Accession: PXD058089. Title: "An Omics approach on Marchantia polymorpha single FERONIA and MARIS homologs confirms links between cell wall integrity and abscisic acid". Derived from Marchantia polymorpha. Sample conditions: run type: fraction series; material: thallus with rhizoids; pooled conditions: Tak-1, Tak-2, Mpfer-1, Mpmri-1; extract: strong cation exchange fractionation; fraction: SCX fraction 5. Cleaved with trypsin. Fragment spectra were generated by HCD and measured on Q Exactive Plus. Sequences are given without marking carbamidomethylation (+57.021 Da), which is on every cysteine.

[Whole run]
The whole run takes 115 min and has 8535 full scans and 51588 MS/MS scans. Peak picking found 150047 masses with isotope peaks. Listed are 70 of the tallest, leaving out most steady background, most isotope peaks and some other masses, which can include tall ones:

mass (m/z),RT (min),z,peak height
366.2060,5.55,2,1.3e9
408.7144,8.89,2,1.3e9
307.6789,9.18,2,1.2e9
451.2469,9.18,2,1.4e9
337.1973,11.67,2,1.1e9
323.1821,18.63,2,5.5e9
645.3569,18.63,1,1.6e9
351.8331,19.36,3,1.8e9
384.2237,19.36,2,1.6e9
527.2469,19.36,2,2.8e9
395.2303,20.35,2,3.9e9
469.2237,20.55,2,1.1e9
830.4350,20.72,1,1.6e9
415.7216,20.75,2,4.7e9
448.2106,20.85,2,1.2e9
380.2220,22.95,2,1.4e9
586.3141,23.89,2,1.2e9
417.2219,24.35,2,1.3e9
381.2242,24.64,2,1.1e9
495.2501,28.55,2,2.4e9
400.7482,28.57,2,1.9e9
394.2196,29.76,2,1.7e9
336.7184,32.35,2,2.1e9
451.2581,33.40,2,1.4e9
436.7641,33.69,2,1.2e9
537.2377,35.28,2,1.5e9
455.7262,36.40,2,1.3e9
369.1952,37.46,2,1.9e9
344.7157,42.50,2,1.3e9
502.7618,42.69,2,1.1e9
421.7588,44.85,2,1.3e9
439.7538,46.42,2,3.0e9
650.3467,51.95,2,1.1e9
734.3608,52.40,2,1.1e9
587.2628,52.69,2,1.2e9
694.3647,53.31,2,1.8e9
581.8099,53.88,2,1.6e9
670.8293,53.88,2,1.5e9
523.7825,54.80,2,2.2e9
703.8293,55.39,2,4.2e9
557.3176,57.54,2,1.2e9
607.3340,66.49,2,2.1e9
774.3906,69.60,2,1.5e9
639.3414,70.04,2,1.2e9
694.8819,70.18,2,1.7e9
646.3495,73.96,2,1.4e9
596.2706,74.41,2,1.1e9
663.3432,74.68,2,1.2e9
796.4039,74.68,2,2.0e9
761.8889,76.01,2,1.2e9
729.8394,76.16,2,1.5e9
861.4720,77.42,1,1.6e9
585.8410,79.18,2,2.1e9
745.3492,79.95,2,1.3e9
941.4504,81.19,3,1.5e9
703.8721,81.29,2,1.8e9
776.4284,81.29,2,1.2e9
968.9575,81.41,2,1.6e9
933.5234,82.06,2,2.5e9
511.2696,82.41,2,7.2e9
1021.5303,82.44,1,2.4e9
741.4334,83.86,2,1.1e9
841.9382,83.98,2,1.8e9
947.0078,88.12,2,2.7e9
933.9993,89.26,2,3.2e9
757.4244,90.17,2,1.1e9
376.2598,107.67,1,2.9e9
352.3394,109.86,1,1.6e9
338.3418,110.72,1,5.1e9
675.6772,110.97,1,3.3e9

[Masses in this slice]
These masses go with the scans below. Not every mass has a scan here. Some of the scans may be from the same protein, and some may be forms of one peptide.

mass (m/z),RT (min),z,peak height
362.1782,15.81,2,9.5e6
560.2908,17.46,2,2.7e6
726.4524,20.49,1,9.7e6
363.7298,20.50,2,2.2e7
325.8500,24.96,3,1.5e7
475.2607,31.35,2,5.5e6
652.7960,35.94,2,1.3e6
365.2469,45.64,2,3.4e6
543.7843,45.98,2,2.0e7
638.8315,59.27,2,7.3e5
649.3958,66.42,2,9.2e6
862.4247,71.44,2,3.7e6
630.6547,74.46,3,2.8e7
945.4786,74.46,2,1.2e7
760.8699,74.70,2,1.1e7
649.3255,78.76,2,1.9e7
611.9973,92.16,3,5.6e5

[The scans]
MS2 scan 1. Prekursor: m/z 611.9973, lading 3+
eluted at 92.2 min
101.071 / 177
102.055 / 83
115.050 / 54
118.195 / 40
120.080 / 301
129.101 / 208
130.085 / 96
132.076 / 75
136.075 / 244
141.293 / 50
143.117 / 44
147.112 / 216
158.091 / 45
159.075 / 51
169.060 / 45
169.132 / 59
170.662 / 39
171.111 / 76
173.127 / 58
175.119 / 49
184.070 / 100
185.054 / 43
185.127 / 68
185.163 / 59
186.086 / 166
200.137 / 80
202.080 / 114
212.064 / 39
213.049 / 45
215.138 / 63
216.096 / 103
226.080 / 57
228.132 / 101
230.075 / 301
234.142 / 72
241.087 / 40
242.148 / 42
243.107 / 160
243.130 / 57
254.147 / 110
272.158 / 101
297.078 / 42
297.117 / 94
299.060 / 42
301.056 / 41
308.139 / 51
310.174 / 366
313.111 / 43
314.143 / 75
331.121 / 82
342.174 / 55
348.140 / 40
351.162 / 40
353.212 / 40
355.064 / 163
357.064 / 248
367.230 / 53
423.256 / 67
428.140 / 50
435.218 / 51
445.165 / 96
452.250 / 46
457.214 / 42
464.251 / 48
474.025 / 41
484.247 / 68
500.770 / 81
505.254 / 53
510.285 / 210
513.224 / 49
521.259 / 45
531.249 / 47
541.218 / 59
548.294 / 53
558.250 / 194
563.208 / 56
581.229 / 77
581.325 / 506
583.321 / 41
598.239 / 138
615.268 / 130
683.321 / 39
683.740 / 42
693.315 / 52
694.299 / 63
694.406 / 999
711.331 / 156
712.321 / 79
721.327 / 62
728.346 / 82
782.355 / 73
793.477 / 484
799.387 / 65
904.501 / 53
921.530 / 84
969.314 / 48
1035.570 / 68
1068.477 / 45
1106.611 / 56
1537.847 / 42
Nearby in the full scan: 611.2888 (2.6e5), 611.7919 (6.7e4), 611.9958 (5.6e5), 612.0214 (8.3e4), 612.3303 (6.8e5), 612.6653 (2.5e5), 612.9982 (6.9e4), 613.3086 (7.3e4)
Assignments: y_1 = 147.112, y_2 = 310.174, y_3 = 423.256, y_4 = 510.285, y_5 = 581.325, y_6 = 694.406, y_7 = 793.477, y_8 = 921.530, y_9 = 1035.570, y_10 = 1106.611, b_2 = 230.075, b_3 = 331.121, b_4 = 445.165, b_5 = 558.250, b_6 = 615.268, b_7 = 728.346, b_8 = 799.387, y_1-18 = 129.101, y_1-17 = 130.085, y_8-17 = 904.501, b_2-18 = 212.064, b_2-17 = 213.049, b_3-18 = 313.111, b_4-17 = 428.140, b_5-17 = 541.218, b_6-17 = 598.239, b_7-17 = 711.331, b_8-17 = 782.355, a_2 = 202.080, internal-LG-28 = 143.117, internal-AN-28 = 158.091, internal-AS = 159.075, internal-LG = 171.111, internal-LA = 185.127, internal-AN = 186.086, internal-NL-28 = 200.137, internal-TN = 216.096, internal-NL = 228.132, internal-GLA = 242.148, internal-NQ = 243.107, internal-IAS-18 = 254.147, internal-IAS = 272.158, internal-ANQ = 314.143, internal-NQV = 342.174, internal-ASLY = 435.218, imm Q = 101.071, imm Y = 136.075
Putative peptide: NDTNLGLANQVIASLYK (99%)
Source protein: COP9 signalosome complex subunit 3 (Mp_1g03910, A0AAF6AL95)

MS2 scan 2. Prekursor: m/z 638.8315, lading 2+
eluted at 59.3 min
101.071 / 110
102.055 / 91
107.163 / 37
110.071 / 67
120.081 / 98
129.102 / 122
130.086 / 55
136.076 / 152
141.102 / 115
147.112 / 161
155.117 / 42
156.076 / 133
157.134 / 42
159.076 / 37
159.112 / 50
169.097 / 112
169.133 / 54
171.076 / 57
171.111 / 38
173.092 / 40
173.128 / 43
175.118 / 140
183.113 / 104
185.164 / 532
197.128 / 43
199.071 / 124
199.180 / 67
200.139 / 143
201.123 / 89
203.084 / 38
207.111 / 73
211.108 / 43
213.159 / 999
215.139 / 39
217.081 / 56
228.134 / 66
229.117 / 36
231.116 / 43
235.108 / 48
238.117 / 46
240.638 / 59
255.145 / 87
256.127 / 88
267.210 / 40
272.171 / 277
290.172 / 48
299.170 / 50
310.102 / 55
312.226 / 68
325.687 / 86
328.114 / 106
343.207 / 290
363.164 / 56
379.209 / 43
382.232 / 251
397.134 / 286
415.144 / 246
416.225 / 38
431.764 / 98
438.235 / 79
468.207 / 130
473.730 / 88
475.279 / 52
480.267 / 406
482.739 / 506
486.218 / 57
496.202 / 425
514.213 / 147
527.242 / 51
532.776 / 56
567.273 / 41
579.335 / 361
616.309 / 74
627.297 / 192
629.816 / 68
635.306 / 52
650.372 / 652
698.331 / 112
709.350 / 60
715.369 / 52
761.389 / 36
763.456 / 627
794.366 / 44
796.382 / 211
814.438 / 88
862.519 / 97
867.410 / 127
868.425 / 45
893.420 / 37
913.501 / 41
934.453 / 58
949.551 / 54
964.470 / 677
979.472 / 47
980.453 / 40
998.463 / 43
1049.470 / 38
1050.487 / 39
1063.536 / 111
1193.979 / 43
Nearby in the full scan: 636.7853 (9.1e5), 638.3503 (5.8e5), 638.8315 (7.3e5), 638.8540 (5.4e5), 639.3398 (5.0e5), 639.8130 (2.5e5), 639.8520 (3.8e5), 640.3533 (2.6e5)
Assignments: y_1 = 175.118, y_2 = 272.171, y_3 = 343.207, y_4 = 480.267, y_5 = 579.335, y_6 = 650.372, y_6^2+ = 325.687, y_7 = 763.456, y_7^2+ = 382.232, y_8 = 862.519, y_8^2+ = 431.764, y_9 = 949.551, y_9^2+ = 475.279, b_2 = 199.071, b_3 = 328.114, b_4 = 415.144, b_5 = 514.213, b_6 = 627.297, b_7 = 698.331, b_9 = 934.453, y_2-17 = 255.145, b_3-18 = 310.102, b_4-18 = 397.134, b_5-18 = 496.202, a_2 = 171.076, a_5 = 486.218, internal-AP-28 = 141.102, internal-AP = 169.097, internal-AV = 171.111, internal-SE = 217.081, internal-AVHA = 379.209, imm Q = 101.071, imm E = 102.055, imm H = 110.071
Putative peptide: (pyro)-QSESVLAVHAPR (90%)
Source protein: COP9 signalosome complex subunit 3 (Mp_1g03910, A0AAF6AL95)
Further peaks fit a co-eluting peptide: LVVPASAAEGYAK/2 at m/z 638.35, with y_1 = 147.112, b_2 = 213.159, b_3 = 312.226, y_4 = 438.235, y_5 = 567.273, y_7 = 709.350, y_8 = 796.382, y_10 = 964.470, y_11 = 1063.536

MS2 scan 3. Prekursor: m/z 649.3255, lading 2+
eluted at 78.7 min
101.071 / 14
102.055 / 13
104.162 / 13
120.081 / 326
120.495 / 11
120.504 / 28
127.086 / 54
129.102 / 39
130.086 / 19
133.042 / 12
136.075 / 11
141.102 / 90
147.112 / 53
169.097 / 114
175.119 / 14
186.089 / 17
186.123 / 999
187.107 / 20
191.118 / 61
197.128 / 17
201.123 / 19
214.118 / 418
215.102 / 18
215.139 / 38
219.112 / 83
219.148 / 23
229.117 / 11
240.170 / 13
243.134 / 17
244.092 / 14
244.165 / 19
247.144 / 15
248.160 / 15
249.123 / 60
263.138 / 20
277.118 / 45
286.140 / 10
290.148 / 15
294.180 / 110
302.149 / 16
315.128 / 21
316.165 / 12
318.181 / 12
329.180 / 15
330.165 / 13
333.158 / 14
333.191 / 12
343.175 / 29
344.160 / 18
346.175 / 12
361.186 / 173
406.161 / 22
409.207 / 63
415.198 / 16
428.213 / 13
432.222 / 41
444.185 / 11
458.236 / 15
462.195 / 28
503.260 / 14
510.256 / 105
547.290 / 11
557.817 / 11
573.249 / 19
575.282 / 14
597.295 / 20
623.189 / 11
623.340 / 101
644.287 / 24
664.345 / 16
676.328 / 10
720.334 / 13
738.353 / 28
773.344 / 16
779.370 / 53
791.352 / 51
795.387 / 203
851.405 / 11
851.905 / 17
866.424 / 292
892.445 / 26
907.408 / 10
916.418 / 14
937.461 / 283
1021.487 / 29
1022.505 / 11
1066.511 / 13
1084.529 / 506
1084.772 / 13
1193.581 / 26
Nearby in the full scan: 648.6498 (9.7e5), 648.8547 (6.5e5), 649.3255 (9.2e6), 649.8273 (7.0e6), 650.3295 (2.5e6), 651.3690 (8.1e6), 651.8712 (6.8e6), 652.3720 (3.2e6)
Assignments: y_1 = 147.112, y_2 = 294.180, y_3 = 409.207, y_4 = 510.256, y_5 = 623.340, y_7 = 795.387, y_8 = 866.424, y_9 = 937.461, y_10 = 1084.529, b_2 = 214.118, b_3 = 361.186, b_4 = 432.222, b_5 = 503.260, y_1-18 = 129.102, y_1-17 = 130.086, y_10-18 = 1066.511, b_3-18 = 343.175, b_3-17 = 344.160, b_4-17 = 415.198, a_2 = 186.123, a_3 = 333.191, internal-FA-28 = 191.118, internal-IT-18 = 197.128, internal-DI-28 = 201.123, internal-IT = 215.139, internal-FA = 219.112, internal-VF-28 = 219.148, internal-DI = 229.117, internal-AGD = 244.092, internal-VF = 247.144, internal-GDI = 286.140, internal-FAA = 290.148, internal-AAGD = 315.128, internal-VFA = 318.181, internal-DIT = 330.165, imm F = 120.081
Putative peptide: NVFAAGDITDFK (99%)
Source protein: FAD/NAD(P)-binding domain-containing protein (AXG93_3833s1250, A0A176VN79)

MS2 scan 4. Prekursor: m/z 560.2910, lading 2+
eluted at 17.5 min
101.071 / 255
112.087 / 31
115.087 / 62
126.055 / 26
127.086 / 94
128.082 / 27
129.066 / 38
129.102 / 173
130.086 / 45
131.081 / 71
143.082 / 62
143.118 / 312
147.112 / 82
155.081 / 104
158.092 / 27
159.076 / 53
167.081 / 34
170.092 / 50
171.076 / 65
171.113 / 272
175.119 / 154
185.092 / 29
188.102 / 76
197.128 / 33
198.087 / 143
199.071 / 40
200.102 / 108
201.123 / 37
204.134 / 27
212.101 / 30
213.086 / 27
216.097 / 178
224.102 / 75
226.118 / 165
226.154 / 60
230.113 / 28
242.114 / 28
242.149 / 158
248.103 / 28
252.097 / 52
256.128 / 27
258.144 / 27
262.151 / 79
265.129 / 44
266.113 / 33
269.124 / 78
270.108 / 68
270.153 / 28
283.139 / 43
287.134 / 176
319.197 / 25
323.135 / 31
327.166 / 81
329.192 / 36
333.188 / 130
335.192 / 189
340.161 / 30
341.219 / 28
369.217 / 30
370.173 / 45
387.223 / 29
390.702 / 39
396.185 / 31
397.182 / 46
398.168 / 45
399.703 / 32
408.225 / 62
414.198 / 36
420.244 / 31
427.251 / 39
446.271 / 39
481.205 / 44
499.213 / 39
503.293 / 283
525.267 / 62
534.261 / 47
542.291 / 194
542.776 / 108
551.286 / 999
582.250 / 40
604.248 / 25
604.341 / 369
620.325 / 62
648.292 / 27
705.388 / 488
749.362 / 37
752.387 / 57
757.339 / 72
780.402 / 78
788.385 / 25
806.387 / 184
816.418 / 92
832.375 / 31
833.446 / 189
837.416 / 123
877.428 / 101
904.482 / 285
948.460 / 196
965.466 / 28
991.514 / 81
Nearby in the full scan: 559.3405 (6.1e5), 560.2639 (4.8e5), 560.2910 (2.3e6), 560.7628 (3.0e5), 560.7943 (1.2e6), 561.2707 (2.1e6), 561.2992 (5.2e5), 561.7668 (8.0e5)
Assignments: y_1 = 175.119, y_2 = 262.151, y_3 = 333.188, y_4 = 446.271, y_5 = 503.293, y_6 = 604.341, y_7 = 705.388, y_8 = 833.446, y_9 = 904.482, y_10 = 991.514, b_2 = 216.097, b_3 = 287.134, y_1-17 = 158.092, y_8-17 = 816.418, y_8-18^2+ = 408.225, b_2-18 = 198.087, b_2-17 = 199.071, b_3-18 = 269.124, b_3-17 = 270.108, b_4-18 = 397.182, b_4-17 = 398.168, b_5-17 = 499.213, a_1 = 101.071, a_2 = 188.102, prec-18^2+ = 551.286, internal-SA-28 = 131.081, internal-GL-28 = 143.118, internal-SA = 159.076, internal-GL = 171.113, internal-AQ = 200.102, internal-QT-18 = 212.101, internal-QT = 230.113, internal-GLA = 242.149, imm R-17 = 112.087
Putative peptide: QSAQTTGLASR (99%)
Source protein: Sulfhydryl oxidase (AXG93_3017s1150, A0A176WJ25)

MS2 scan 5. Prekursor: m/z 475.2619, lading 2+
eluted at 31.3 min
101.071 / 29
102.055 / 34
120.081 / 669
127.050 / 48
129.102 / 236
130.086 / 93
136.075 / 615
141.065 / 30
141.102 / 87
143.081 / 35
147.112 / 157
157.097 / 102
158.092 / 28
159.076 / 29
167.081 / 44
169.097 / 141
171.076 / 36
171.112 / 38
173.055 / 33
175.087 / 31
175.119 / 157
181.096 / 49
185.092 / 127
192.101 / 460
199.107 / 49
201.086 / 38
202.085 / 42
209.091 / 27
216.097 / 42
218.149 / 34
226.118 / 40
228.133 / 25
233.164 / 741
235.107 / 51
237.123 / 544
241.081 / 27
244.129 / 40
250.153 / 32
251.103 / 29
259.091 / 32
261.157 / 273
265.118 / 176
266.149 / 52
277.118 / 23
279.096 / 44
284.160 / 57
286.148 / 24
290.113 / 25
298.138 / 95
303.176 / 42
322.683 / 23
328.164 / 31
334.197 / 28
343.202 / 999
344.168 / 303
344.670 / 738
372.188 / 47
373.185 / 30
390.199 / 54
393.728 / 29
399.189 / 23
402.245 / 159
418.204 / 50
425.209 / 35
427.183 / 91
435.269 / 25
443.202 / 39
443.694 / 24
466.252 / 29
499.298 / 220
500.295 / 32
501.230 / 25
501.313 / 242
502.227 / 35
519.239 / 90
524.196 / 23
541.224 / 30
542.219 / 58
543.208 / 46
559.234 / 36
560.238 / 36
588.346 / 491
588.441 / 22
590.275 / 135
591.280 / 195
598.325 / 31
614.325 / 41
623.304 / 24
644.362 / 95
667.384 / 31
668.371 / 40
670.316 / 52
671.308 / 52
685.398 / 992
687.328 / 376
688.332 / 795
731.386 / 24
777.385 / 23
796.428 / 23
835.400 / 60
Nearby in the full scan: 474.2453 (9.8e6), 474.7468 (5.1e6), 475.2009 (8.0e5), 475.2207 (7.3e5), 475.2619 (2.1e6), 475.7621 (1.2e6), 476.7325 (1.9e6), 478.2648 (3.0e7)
Assignments: y_1 = 175.119, y_2 = 303.176, y_3 = 402.245, y_4 = 501.313, y_5 = 588.346, y_6 = 685.398, y_6^2+ = 343.202, y_7^2+ = 393.728, b_2 = 265.118, y_1-17 = 158.092, y_2-17 = 286.148, y_6-18 = 667.384, y_6-17 = 668.371, y_6-18^2+ = 334.197, a_2 = 237.123, prec-18^2+ = 466.252, internal-PSV-18 = 266.149, internal-PSV = 284.160, imm Q = 101.071, imm Y = 136.075
Putative peptide: YTPSVVQR (90%)
Source protein: COP9 signalosome complex subunit 3 (Mp_1g03910, A0AAF6AL95)
Further peaks fit a co-eluting peptide: IFPAEENK/2 at m/z 474.25, with y_1 = 147.112, b_2 = 261.157, y_3 = 390.199, y_4 = 519.239, y_5 = 590.275, b_6 = 687.328

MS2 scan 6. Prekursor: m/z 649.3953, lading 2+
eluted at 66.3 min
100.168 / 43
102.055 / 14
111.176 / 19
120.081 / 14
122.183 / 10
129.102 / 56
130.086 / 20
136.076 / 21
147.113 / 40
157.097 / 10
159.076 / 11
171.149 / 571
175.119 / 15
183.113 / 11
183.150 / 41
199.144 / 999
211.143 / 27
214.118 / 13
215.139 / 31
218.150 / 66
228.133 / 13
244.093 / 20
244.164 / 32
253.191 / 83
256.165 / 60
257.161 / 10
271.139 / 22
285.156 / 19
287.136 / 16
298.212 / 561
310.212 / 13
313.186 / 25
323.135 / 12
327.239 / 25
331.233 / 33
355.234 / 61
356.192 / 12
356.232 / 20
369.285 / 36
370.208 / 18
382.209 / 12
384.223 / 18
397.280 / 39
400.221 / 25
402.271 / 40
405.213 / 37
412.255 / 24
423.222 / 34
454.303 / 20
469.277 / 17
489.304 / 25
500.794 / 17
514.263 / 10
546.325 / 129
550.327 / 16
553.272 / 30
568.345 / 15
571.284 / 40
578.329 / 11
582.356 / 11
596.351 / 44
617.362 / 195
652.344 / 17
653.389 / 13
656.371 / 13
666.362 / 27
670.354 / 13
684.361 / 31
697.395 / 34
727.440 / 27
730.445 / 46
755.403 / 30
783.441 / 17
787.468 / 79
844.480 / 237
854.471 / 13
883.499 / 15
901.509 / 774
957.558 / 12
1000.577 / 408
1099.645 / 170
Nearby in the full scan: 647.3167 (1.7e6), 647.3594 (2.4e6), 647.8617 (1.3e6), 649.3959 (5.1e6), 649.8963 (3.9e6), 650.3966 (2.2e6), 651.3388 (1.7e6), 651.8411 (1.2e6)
Assignments: y_1 = 147.113, y_2 = 218.150, y_3 = 331.233, y_4 = 402.271, y_5 = 489.304, y_6 = 546.325, y_7 = 617.362, y_8 = 730.445, y_9 = 787.468, y_10 = 844.480, y_11 = 901.509, y_12 = 1000.577, y_12^2+ = 500.794, y_13 = 1099.645, y_13^2+ = 550.327, b_2 = 199.144, b_3 = 298.212, b_4 = 397.280, b_5 = 454.303, b_7 = 568.345, y_1-18 = 129.102, y_1-17 = 130.086, y_11-18 = 883.499, a_2 = 171.149, a_4 = 369.285, internal-VG = 157.097, internal-SA = 159.076, internal-VGG = 214.118, internal-GGI = 228.133, internal-VVG = 256.165, internal-VGGG = 271.139, internal-GGGI = 285.156, internal-AGSA = 287.136, internal-VVGG = 313.186, internal-VVVG = 355.234
Putative peptide: VVVVGGGIAGSAIAK (99%)
Source protein: FAD/NAD(P)-binding domain-containing protein (AXG93_3833s1250, A0A176VN79)

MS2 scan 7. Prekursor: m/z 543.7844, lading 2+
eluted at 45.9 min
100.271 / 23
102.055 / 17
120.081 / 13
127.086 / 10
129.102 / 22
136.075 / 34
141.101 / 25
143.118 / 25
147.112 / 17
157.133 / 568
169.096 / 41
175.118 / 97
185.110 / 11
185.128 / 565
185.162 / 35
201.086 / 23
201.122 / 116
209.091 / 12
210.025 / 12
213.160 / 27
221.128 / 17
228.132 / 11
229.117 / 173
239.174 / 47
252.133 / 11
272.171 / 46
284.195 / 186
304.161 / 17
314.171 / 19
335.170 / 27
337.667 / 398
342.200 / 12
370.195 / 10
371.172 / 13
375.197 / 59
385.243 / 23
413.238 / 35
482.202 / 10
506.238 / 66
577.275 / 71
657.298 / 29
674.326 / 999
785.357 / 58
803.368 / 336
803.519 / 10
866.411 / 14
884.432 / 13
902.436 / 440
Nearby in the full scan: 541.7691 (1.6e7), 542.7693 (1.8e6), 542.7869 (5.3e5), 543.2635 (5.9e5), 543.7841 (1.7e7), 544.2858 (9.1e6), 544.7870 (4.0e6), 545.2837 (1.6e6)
Assignments: y_1 = 175.118, y_2 = 304.161, y_3 = 375.197, y_4 = 506.238, y_5 = 577.275, y_6 = 674.326, y_6^2+ = 337.667, y_7 = 803.368, y_8 = 902.436, b_2 = 185.128, b_3 = 284.195, b_4 = 413.238, y_6-17 = 657.298, y_7-18 = 785.357, y_8-18 = 884.432, a_2 = 157.133, a_4 = 385.243, internal-PA-28 = 141.101, internal-PA = 169.096, internal-IV-28 = 185.162, internal-AE = 201.086, internal-VE-28 = 201.122, internal-IV = 213.160, internal-VE = 229.117, internal-IVE = 342.200, internal-PAMA = 371.172, imm E = 102.055
Putative peptide: AIVEPAMAER (99%)
Source protein: FAD/NAD(P)-binding domain-containing protein (AXG93_3833s1250, A0A176VN79)

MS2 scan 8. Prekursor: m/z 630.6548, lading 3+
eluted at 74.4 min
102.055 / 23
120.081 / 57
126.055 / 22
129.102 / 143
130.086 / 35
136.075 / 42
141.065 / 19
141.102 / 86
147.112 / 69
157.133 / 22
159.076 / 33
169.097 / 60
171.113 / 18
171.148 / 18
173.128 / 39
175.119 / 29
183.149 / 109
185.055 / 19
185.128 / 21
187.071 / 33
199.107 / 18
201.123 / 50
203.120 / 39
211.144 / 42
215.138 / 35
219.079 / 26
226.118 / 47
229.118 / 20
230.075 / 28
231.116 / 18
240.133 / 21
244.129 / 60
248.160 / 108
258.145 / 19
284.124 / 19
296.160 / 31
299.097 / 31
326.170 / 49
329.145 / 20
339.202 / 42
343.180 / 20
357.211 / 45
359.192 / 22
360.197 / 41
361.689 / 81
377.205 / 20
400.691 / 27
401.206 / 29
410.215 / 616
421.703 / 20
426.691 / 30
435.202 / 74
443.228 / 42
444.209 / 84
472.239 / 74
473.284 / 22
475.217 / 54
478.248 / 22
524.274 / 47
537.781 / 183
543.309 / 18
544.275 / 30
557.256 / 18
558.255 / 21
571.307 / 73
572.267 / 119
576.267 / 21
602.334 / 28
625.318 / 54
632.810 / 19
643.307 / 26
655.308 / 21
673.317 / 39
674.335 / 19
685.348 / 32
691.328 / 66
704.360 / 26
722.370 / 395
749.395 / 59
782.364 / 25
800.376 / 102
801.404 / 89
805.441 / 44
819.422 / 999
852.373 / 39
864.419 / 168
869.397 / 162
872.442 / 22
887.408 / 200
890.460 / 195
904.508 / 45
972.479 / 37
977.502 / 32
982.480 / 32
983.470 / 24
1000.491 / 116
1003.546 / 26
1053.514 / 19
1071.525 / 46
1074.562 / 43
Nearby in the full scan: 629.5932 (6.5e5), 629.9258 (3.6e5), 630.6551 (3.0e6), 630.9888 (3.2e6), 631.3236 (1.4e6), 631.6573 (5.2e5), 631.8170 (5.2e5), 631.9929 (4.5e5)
Assignments: y_1 = 147.112, y_2 = 248.160, y_3 = 377.205, y_4 = 524.274, y_5 = 625.318, y_6 = 722.370, y_6^2+ = 361.689, y_7 = 819.422, y_7^2+ = 410.215, y_8 = 890.460, y_9 = 1003.546, b_2 = 244.129, b_3 = 357.211, b_4 = 472.239, b_5 = 571.307, b_6 = 685.348, b_6^2+ = 343.180, b_7 = 800.376, b_7^2+ = 400.691, b_8 = 887.408, b_8^2+ = 444.209, b_9 = 1000.491, b_10 = 1071.525, y_1-18 = 129.102, y_1-17 = 130.086, y_3-18 = 359.192, y_6-18 = 704.360, y_7-18^2+ = 401.206, b_2-18 = 226.118, b_3-18 = 339.202, b_7-18 = 782.364, b_8-18 = 869.397, b_8-18^2+ = 435.202, b_9-18 = 982.480, b_9-17 = 983.470, b_10-18 = 1053.514, a_5 = 543.309, internal-AP-28 = 141.102, internal-LA-28 = 157.133, internal-AP = 169.097, internal-PT-28 = 171.113, internal-SL-28 = 173.128, internal-LA = 185.128, internal-PT = 199.107, internal-SL = 201.123, internal-ID = 229.118, internal-ND = 230.075, internal-PPT = 296.160, internal-DVN = 329.145, internal-PPTF = 443.228, internal-PTFE = 475.217, internal-PPTFE = 572.267, internal-PTFET = 576.267, internal-PPTFET = 673.317, imm E = 102.055, imm F = 120.081
Putative peptide: DKIDVNDSLAPPTFETK (99%)
Source protein: FAD/NAD(P)-binding domain-containing protein (AXG93_3833s1250, A0A176VN79)

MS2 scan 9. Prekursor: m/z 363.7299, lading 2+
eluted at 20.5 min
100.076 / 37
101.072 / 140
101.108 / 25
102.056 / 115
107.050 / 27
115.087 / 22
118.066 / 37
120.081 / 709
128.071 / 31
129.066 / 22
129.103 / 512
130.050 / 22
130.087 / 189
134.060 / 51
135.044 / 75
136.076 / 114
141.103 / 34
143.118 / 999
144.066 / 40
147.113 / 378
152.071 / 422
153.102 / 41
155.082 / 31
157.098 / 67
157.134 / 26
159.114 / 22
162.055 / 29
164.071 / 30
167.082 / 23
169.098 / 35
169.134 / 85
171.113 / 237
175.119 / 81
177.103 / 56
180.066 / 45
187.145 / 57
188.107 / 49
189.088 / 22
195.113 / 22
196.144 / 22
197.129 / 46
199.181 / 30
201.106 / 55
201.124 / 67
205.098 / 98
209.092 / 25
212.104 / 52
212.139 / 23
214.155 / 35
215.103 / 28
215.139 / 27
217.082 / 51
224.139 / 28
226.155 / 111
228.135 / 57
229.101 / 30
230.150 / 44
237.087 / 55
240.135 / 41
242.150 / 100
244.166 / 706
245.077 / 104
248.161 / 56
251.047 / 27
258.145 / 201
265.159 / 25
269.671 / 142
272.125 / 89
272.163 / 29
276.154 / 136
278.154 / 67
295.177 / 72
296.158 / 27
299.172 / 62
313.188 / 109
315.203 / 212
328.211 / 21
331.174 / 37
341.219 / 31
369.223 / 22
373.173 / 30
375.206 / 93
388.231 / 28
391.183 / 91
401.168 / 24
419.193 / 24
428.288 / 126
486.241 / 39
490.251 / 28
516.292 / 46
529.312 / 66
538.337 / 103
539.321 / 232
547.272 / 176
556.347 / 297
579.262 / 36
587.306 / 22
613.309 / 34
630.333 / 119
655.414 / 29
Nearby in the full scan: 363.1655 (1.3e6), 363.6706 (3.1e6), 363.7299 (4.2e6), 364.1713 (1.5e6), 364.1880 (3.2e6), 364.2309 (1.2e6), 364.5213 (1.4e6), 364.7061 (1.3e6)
Assignments: y_1 = 147.113, y_2 = 244.166, y_3 = 315.203, y_4 = 428.288, y_5 = 556.347, y_6 = 655.414, y_6^2+ = 328.211, b_2 = 171.113, b_3 = 299.172, y_1-18 = 129.103, y_1-17 = 130.087, y_2-18 = 226.155, y_5-17 = 539.321, b_2-18 = 153.102, a_2 = 143.118, internal-QLA = 313.188, internal-VQL = 341.219, imm Q = 101.072, imm K = 101.108
Putative peptide: AVQLAPK (99%)
Source protein: Cytochrome c-type biogenesis protein H TPR domain-containing protein (AXG93_2528s1230, A0A176WNM6)

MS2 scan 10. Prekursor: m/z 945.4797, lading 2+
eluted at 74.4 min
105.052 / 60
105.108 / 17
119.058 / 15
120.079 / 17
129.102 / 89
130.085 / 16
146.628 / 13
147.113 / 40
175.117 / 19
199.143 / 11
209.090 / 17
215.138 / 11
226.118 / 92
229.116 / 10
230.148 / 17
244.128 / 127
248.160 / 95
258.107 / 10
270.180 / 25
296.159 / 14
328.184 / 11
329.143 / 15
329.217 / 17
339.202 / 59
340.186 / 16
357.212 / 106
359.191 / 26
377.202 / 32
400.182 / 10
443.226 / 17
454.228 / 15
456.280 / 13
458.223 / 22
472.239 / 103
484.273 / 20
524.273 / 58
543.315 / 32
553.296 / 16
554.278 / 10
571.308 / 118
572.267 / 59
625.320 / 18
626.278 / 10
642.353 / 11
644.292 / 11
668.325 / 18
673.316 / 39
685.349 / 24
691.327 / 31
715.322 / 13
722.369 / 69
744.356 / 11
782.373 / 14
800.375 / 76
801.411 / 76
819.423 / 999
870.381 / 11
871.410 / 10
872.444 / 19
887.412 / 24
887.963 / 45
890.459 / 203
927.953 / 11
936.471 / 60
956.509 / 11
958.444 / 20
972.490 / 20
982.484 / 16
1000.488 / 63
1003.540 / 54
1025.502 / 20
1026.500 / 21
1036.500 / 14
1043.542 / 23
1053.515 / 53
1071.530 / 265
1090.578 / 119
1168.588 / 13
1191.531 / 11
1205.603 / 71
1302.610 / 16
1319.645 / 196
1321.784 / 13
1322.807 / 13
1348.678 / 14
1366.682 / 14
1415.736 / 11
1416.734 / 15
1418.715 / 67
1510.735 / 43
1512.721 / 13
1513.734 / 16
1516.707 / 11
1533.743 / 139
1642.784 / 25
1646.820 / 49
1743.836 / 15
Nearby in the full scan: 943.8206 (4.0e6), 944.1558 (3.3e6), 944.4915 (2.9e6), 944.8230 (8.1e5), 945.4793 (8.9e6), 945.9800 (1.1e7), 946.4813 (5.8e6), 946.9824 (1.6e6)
Same neutral mass as scan 8, in a different charge state and at about the same time. Recurring here: scan 8's y_2, y_3, y_4, y_5, y_6, y_7, y_8 and y_9.
Assignments: y_1 = 147.113, y_2 = 248.160, y_3 = 377.202, y_4 = 524.273, y_5 = 625.320, y_6 = 722.369, y_7 = 819.423, y_8 = 890.459, y_9 = 1003.540, y_10 = 1090.578, y_11 = 1205.603, y_12 = 1319.645, y_13 = 1418.715, y_14 = 1533.743, y_15 = 1646.820, y_16^2+ = 887.963, b_2 = 244.128, b_3 = 357.212, b_4 = 472.239, b_5 = 571.308, b_6 = 685.349, b_7 = 800.375, b_8 = 887.412, b_9 = 1000.488, b_10 = 1071.530, b_11 = 1168.588, b_13 = 1366.682, b_14 = 1513.734, b_15 = 1642.784, b_16 = 1743.836, y_1-18 = 129.102, y_1-17 = 130.085, y_2-18 = 230.148, y_3-18 = 359.191, y_7-18 = 801.411, y_8-18 = 872.444, y_12-17 = 1302.610, y_14-17 = 1516.707, b_2-18 = 226.118, b_3-18 = 339.202, b_3-17 = 340.186, b_4-18 = 454.228, b_5-18 = 553.296, b_5-17 = 554.278, b_6-17 = 668.325, b_7-18 = 782.373, b_8-17 = 870.381, b_9-18 = 982.484, b_10-18 = 1053.515, b_13-18 = 1348.678, a_3 = 329.217, a_5 = 543.315, prec-18^2+ = 936.471, internal-ID = 229.116, internal-PPT = 296.159, internal-IDV = 328.184, internal-DVN = 329.143, internal-PPTF = 443.226, internal-KIDV = 456.280, internal-PPTFE = 572.267, internal-PPTFET = 673.316, imm F = 120.079
Putative peptide: DKIDVNDSLAPPTFETK (99%)
Source protein: FAD/NAD(P)-binding domain-containing protein (AXG93_3833s1250, A0A176VN79)

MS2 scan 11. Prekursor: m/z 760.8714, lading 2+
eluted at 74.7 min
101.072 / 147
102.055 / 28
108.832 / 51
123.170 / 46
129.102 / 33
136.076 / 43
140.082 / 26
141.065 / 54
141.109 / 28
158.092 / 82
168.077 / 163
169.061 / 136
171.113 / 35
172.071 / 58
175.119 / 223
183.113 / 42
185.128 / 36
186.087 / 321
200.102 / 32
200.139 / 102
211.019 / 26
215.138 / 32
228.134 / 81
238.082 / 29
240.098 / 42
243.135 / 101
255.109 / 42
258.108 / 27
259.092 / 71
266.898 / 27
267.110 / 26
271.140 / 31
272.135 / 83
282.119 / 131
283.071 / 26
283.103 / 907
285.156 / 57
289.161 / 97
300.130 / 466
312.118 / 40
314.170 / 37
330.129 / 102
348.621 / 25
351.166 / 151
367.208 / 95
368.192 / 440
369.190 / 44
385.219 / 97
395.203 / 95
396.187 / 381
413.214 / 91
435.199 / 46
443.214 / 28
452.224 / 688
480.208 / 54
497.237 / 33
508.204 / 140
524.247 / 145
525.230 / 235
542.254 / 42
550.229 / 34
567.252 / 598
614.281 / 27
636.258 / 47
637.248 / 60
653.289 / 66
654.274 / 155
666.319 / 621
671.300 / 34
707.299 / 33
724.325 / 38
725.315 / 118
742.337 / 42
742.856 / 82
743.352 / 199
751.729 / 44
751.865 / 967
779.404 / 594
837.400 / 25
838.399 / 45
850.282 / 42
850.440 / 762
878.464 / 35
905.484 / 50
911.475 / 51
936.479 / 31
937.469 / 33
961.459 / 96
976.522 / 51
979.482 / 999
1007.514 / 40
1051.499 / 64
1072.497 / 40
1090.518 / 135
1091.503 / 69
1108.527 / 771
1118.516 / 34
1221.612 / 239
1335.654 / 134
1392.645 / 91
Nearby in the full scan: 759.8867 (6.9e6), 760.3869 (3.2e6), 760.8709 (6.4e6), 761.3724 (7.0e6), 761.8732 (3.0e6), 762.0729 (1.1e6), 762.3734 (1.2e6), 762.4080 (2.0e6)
Assignments: y_1 = 175.119, y_2 = 289.161, y_3 = 452.224, y_4 = 567.252, y_5 = 666.319, y_6 = 779.404, y_7 = 850.440, y_8 = 979.482, y_9 = 1108.527, y_10 = 1221.612, y_11 = 1335.654, b_2 = 186.087, b_3 = 300.130, b_4 = 413.214, b_5 = 542.254, b_6 = 671.300, b_7 = 742.337, y_3-17 = 435.199, y_4-17 = 550.229, y_9-18 = 1090.518, y_9-17 = 1091.503, b_2-18 = 168.077, b_2-17 = 169.061, b_3-18 = 282.119, b_3-17 = 283.103, b_4-18 = 395.203, b_4-17 = 396.187, b_5-18 = 524.247, b_5-17 = 525.230, b_6-18 = 653.289, b_6-17 = 654.274, b_7-18 = 724.325, b_7-17 = 725.315, b_8-17 = 838.399, b_9-18 = 936.479, b_9-17 = 937.469, b_10-18 = 1051.499, a_1 = 101.072, a_2 = 158.092, a_3 = 272.135, a_4 = 385.219, prec-18^2+ = 751.865, internal-GN = 172.071, internal-AL = 185.128, internal-NL-28 = 200.139, internal-LE-28 = 215.138, internal-NL = 228.134, internal-LE = 243.135, internal-EE = 259.092, internal-GNL = 285.156, internal-EEA-18 = 312.118, internal-EAL = 314.170, internal-EEA = 330.129, internal-LEEA = 443.214, imm E = 102.055, imm Y = 136.076
Putative peptide: QGNLEEALVDYNR (99%)
Source protein: Cytochrome c-type biogenesis protein H TPR domain-containing protein (AXG93_2528s1230, A0A176WNM6)

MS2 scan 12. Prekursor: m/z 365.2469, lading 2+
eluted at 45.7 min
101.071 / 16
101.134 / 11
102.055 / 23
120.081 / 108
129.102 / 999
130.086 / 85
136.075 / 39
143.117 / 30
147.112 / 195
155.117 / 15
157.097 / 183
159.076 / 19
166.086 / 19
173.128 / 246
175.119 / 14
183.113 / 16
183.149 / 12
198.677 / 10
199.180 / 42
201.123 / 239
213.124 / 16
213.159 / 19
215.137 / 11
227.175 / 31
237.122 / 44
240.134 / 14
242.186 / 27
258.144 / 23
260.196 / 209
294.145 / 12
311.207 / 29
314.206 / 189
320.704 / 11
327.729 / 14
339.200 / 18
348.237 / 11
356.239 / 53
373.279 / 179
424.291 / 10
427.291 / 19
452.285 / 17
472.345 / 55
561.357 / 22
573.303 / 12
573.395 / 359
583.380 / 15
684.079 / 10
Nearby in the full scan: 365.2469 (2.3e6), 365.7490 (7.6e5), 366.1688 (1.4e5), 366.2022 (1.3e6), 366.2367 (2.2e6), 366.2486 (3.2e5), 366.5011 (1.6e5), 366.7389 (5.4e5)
Assignments: y_1 = 147.112, y_2 = 260.196, y_3 = 373.279, y_4 = 472.345, y_5 = 573.395, b_2 = 157.097, b_3 = 258.144, b_6 = 583.380, y_1-17 = 130.086, y_2-18 = 242.186, y_6-18^2+ = 327.729, b_3-18 = 240.134, b_4-18 = 339.200, b_5-18 = 452.285, a_2 = 129.102, prec-18^2+ = 356.239, internal-VT-28 = 173.128, internal-VT-18 = 183.113, internal-IL-28 = 199.180, internal-VT = 201.123, internal-VI = 213.159, internal-IL = 227.175, internal-TVI = 314.206, internal-TVIL = 427.291
Putative peptide: GVTVILK (98%)
Source protein: FAD/NAD(P)-binding domain-containing protein (AXG93_3833s1250, A0A176VN79)

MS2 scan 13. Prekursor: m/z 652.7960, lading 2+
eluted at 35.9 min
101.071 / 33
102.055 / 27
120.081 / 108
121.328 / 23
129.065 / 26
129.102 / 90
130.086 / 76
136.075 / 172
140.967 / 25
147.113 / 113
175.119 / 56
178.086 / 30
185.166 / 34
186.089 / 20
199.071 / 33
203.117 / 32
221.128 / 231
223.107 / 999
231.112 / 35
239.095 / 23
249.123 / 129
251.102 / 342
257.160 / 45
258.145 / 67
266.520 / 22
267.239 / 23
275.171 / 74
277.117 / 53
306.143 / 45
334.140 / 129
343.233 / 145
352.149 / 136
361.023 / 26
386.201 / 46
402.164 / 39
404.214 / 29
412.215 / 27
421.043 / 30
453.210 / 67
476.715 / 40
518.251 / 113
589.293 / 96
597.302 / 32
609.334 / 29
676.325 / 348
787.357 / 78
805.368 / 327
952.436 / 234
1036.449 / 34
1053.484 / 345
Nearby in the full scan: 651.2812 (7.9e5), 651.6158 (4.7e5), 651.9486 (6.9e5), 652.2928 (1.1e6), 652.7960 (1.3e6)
Assignments: y_1 = 147.113, y_2 = 275.171, y_3 = 404.214, y_4 = 518.251, y_5 = 589.293, y_6 = 676.325, y_7 = 805.368, y_8 = 952.436, y_9 = 1053.484, b_2 = 251.102, b_3 = 352.149, y_1-18 = 129.102, y_1-17 = 130.086, y_2-18 = 257.160, y_2-17 = 258.145, y_3-18 = 386.201, y_7-18 = 787.357, y_9-17 = 1036.449, b_3-18 = 334.140, a_2 = 223.107, internal-AN = 186.089, internal-TF-28 = 221.128, internal-TF-18 = 231.112, internal-TF = 249.123, internal-FE = 277.117, internal-ESAN = 402.164, imm Q = 101.071, imm E = 102.055, imm F = 120.081, imm Y = 136.075
Putative peptide: SYTFESANEQK at M+1 (99%)
Source protein: Sulfhydryl oxidase (AXG93_3017s1150, A0A176WJ25)

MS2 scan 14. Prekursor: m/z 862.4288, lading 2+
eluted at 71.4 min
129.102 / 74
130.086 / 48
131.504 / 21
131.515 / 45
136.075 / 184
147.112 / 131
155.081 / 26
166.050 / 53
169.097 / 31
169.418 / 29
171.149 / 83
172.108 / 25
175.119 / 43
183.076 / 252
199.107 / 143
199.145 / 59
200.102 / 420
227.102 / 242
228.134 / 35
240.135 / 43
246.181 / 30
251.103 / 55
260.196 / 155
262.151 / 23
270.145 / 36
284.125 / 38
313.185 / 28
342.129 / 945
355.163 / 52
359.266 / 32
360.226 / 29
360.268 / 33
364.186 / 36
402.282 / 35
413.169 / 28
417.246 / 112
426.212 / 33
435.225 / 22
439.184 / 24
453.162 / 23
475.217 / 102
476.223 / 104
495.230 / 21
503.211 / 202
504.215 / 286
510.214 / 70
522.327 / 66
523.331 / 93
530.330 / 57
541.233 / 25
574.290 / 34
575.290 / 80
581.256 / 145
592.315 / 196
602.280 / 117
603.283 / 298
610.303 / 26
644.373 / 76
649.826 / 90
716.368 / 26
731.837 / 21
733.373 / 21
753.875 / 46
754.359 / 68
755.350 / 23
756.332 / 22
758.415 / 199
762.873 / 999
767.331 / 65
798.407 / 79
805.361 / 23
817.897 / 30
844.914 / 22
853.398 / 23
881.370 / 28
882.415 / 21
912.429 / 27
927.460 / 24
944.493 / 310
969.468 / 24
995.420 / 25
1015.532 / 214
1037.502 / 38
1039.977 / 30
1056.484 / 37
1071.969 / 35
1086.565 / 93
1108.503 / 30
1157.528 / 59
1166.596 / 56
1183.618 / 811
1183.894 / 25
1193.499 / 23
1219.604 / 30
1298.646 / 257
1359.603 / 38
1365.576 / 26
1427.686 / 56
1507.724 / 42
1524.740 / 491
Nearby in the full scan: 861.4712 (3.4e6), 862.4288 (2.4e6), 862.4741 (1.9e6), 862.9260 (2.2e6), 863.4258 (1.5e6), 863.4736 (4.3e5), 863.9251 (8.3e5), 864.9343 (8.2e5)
Assignments: y_1 = 147.112, y_2 = 246.181, y_3 = 360.226, y_4 = 417.246, y_5 = 530.330, y_6 = 644.373, y_7 = 758.415, y_8 = 944.493, y_9 = 1015.532, y_10 = 1086.565, y_11 = 1183.618, y_11^2+ = 592.315, y_12 = 1298.646, y_12^2+ = 649.826, y_13 = 1427.686, y_14 = 1524.740, y_14^2+ = 762.873, b_2 = 200.102, y_1-18 = 129.102, y_1-17 = 130.086, y_8-17 = 927.460, y_11-17 = 1166.596, y_14-17 = 1507.724, y_14-18^2+ = 753.875, y_14-17^2+ = 754.359, y_15-18^2+ = 817.897, b_2-17 = 183.076, a_2 = 172.108, internal-PA = 169.097, internal-PE-28 = 199.107, internal-PE = 227.102, internal-NL = 228.134, internal-PAA = 240.135, internal-DPA = 284.125, internal-PED = 342.129, internal-QPE = 355.163, internal-EDPA = 413.169, internal-PAAW = 426.212, internal-PEDP = 439.184, internal-PEDPAA = 581.256
Putative peptide: AQPEDPAAWNNLGNVK (90%)
Source protein: Cytochrome c-type biogenesis protein H TPR domain-containing protein (AXG93_2528s1230, A0A176WNM6)

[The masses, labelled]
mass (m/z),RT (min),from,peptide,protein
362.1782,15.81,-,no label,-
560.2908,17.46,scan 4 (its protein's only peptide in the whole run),QSAQTTGLASR,Sulfhydryl oxidase (A0A176WJ25) (rests on one peptide)
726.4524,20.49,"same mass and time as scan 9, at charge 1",AVQLAPK,Cytochrome c-type biogenesis protein H TPR domain-containing protein (A0A176WNM6)
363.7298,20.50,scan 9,AVQLAPK,Cytochrome c-type biogenesis protein H TPR domain-containing protein (A0A176WNM6)
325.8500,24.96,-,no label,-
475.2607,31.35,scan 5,YTPSVVQR,COP9 signalosome complex subunit 3 (A0AAF6AL95)
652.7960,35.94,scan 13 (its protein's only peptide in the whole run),SYTFESANEQK at M+1,Sulfhydryl oxidase (A0A176WJ25) (rests on one peptide)
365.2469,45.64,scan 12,GVTVILK,FAD/NAD(P)-binding domain-containing protein (A0A176VN79)
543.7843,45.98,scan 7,AIVEPAMAER,FAD/NAD(P)-binding domain-containing protein (A0A176VN79)
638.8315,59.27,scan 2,(pyro)-QSESVLAVHAPR,COP9 signalosome complex subunit 3 (A0AAF6AL95)
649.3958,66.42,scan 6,VVVVGGGIAGSAIAK,FAD/NAD(P)-binding domain-containing protein (A0A176VN79)
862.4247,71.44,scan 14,AQPEDPAAWNNLGNVK,Cytochrome c-type biogenesis protein H TPR domain-containing protein (A0A176WNM6)
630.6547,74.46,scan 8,DKIDVNDSLAPPTFETK,FAD/NAD(P)-binding domain-containing protein (A0A176VN79)
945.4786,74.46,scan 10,DKIDVNDSLAPPTFETK,FAD/NAD(P)-binding domain-containing protein (A0A176VN79)
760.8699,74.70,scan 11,QGNLEEALVDYNR,Cytochrome c-type biogenesis protein H TPR domain-containing protein (A0A176WNM6)
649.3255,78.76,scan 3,NVFAAGDITDFK,FAD/NAD(P)-binding domain-containing protein (A0A176VN79)
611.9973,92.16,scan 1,NDTNLGLANQVIASLYK,COP9 signalosome complex subunit 3 (A0AAF6AL95)

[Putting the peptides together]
- Scans 1, 2 and 5: 3 peptides of COP9 signalosome complex subunit 3 (Mp_1g03910, A0AAF6AL95). These scans cover residues 31-42, 246-253 and 290-306 of its 432 residues.
- Scans 3, 6, 7, 8, 10 and 12: 5 peptides of FAD/NAD(P)-binding domain-containing protein (AXG93_3833s1250, A0A176VN79). These scans cover residues 8-22, 48-57, 188-211 and 265-276 of its 362 residues.
- Scans 4 and 13: 2 peptides of Sulfhydryl oxidase (AXG93_3017s1150, A0A176WJ25). These scans cover residues 260-281 of its 595 residues.
- Scans 9, 11 and 14: 3 peptides of Cytochrome c-type biogenesis protein H TPR domain-containing protein (AXG93_2528s1230, A0A176WNM6). These scans cover residues 271-283, 321-336 and 352-358 of its 457 residues.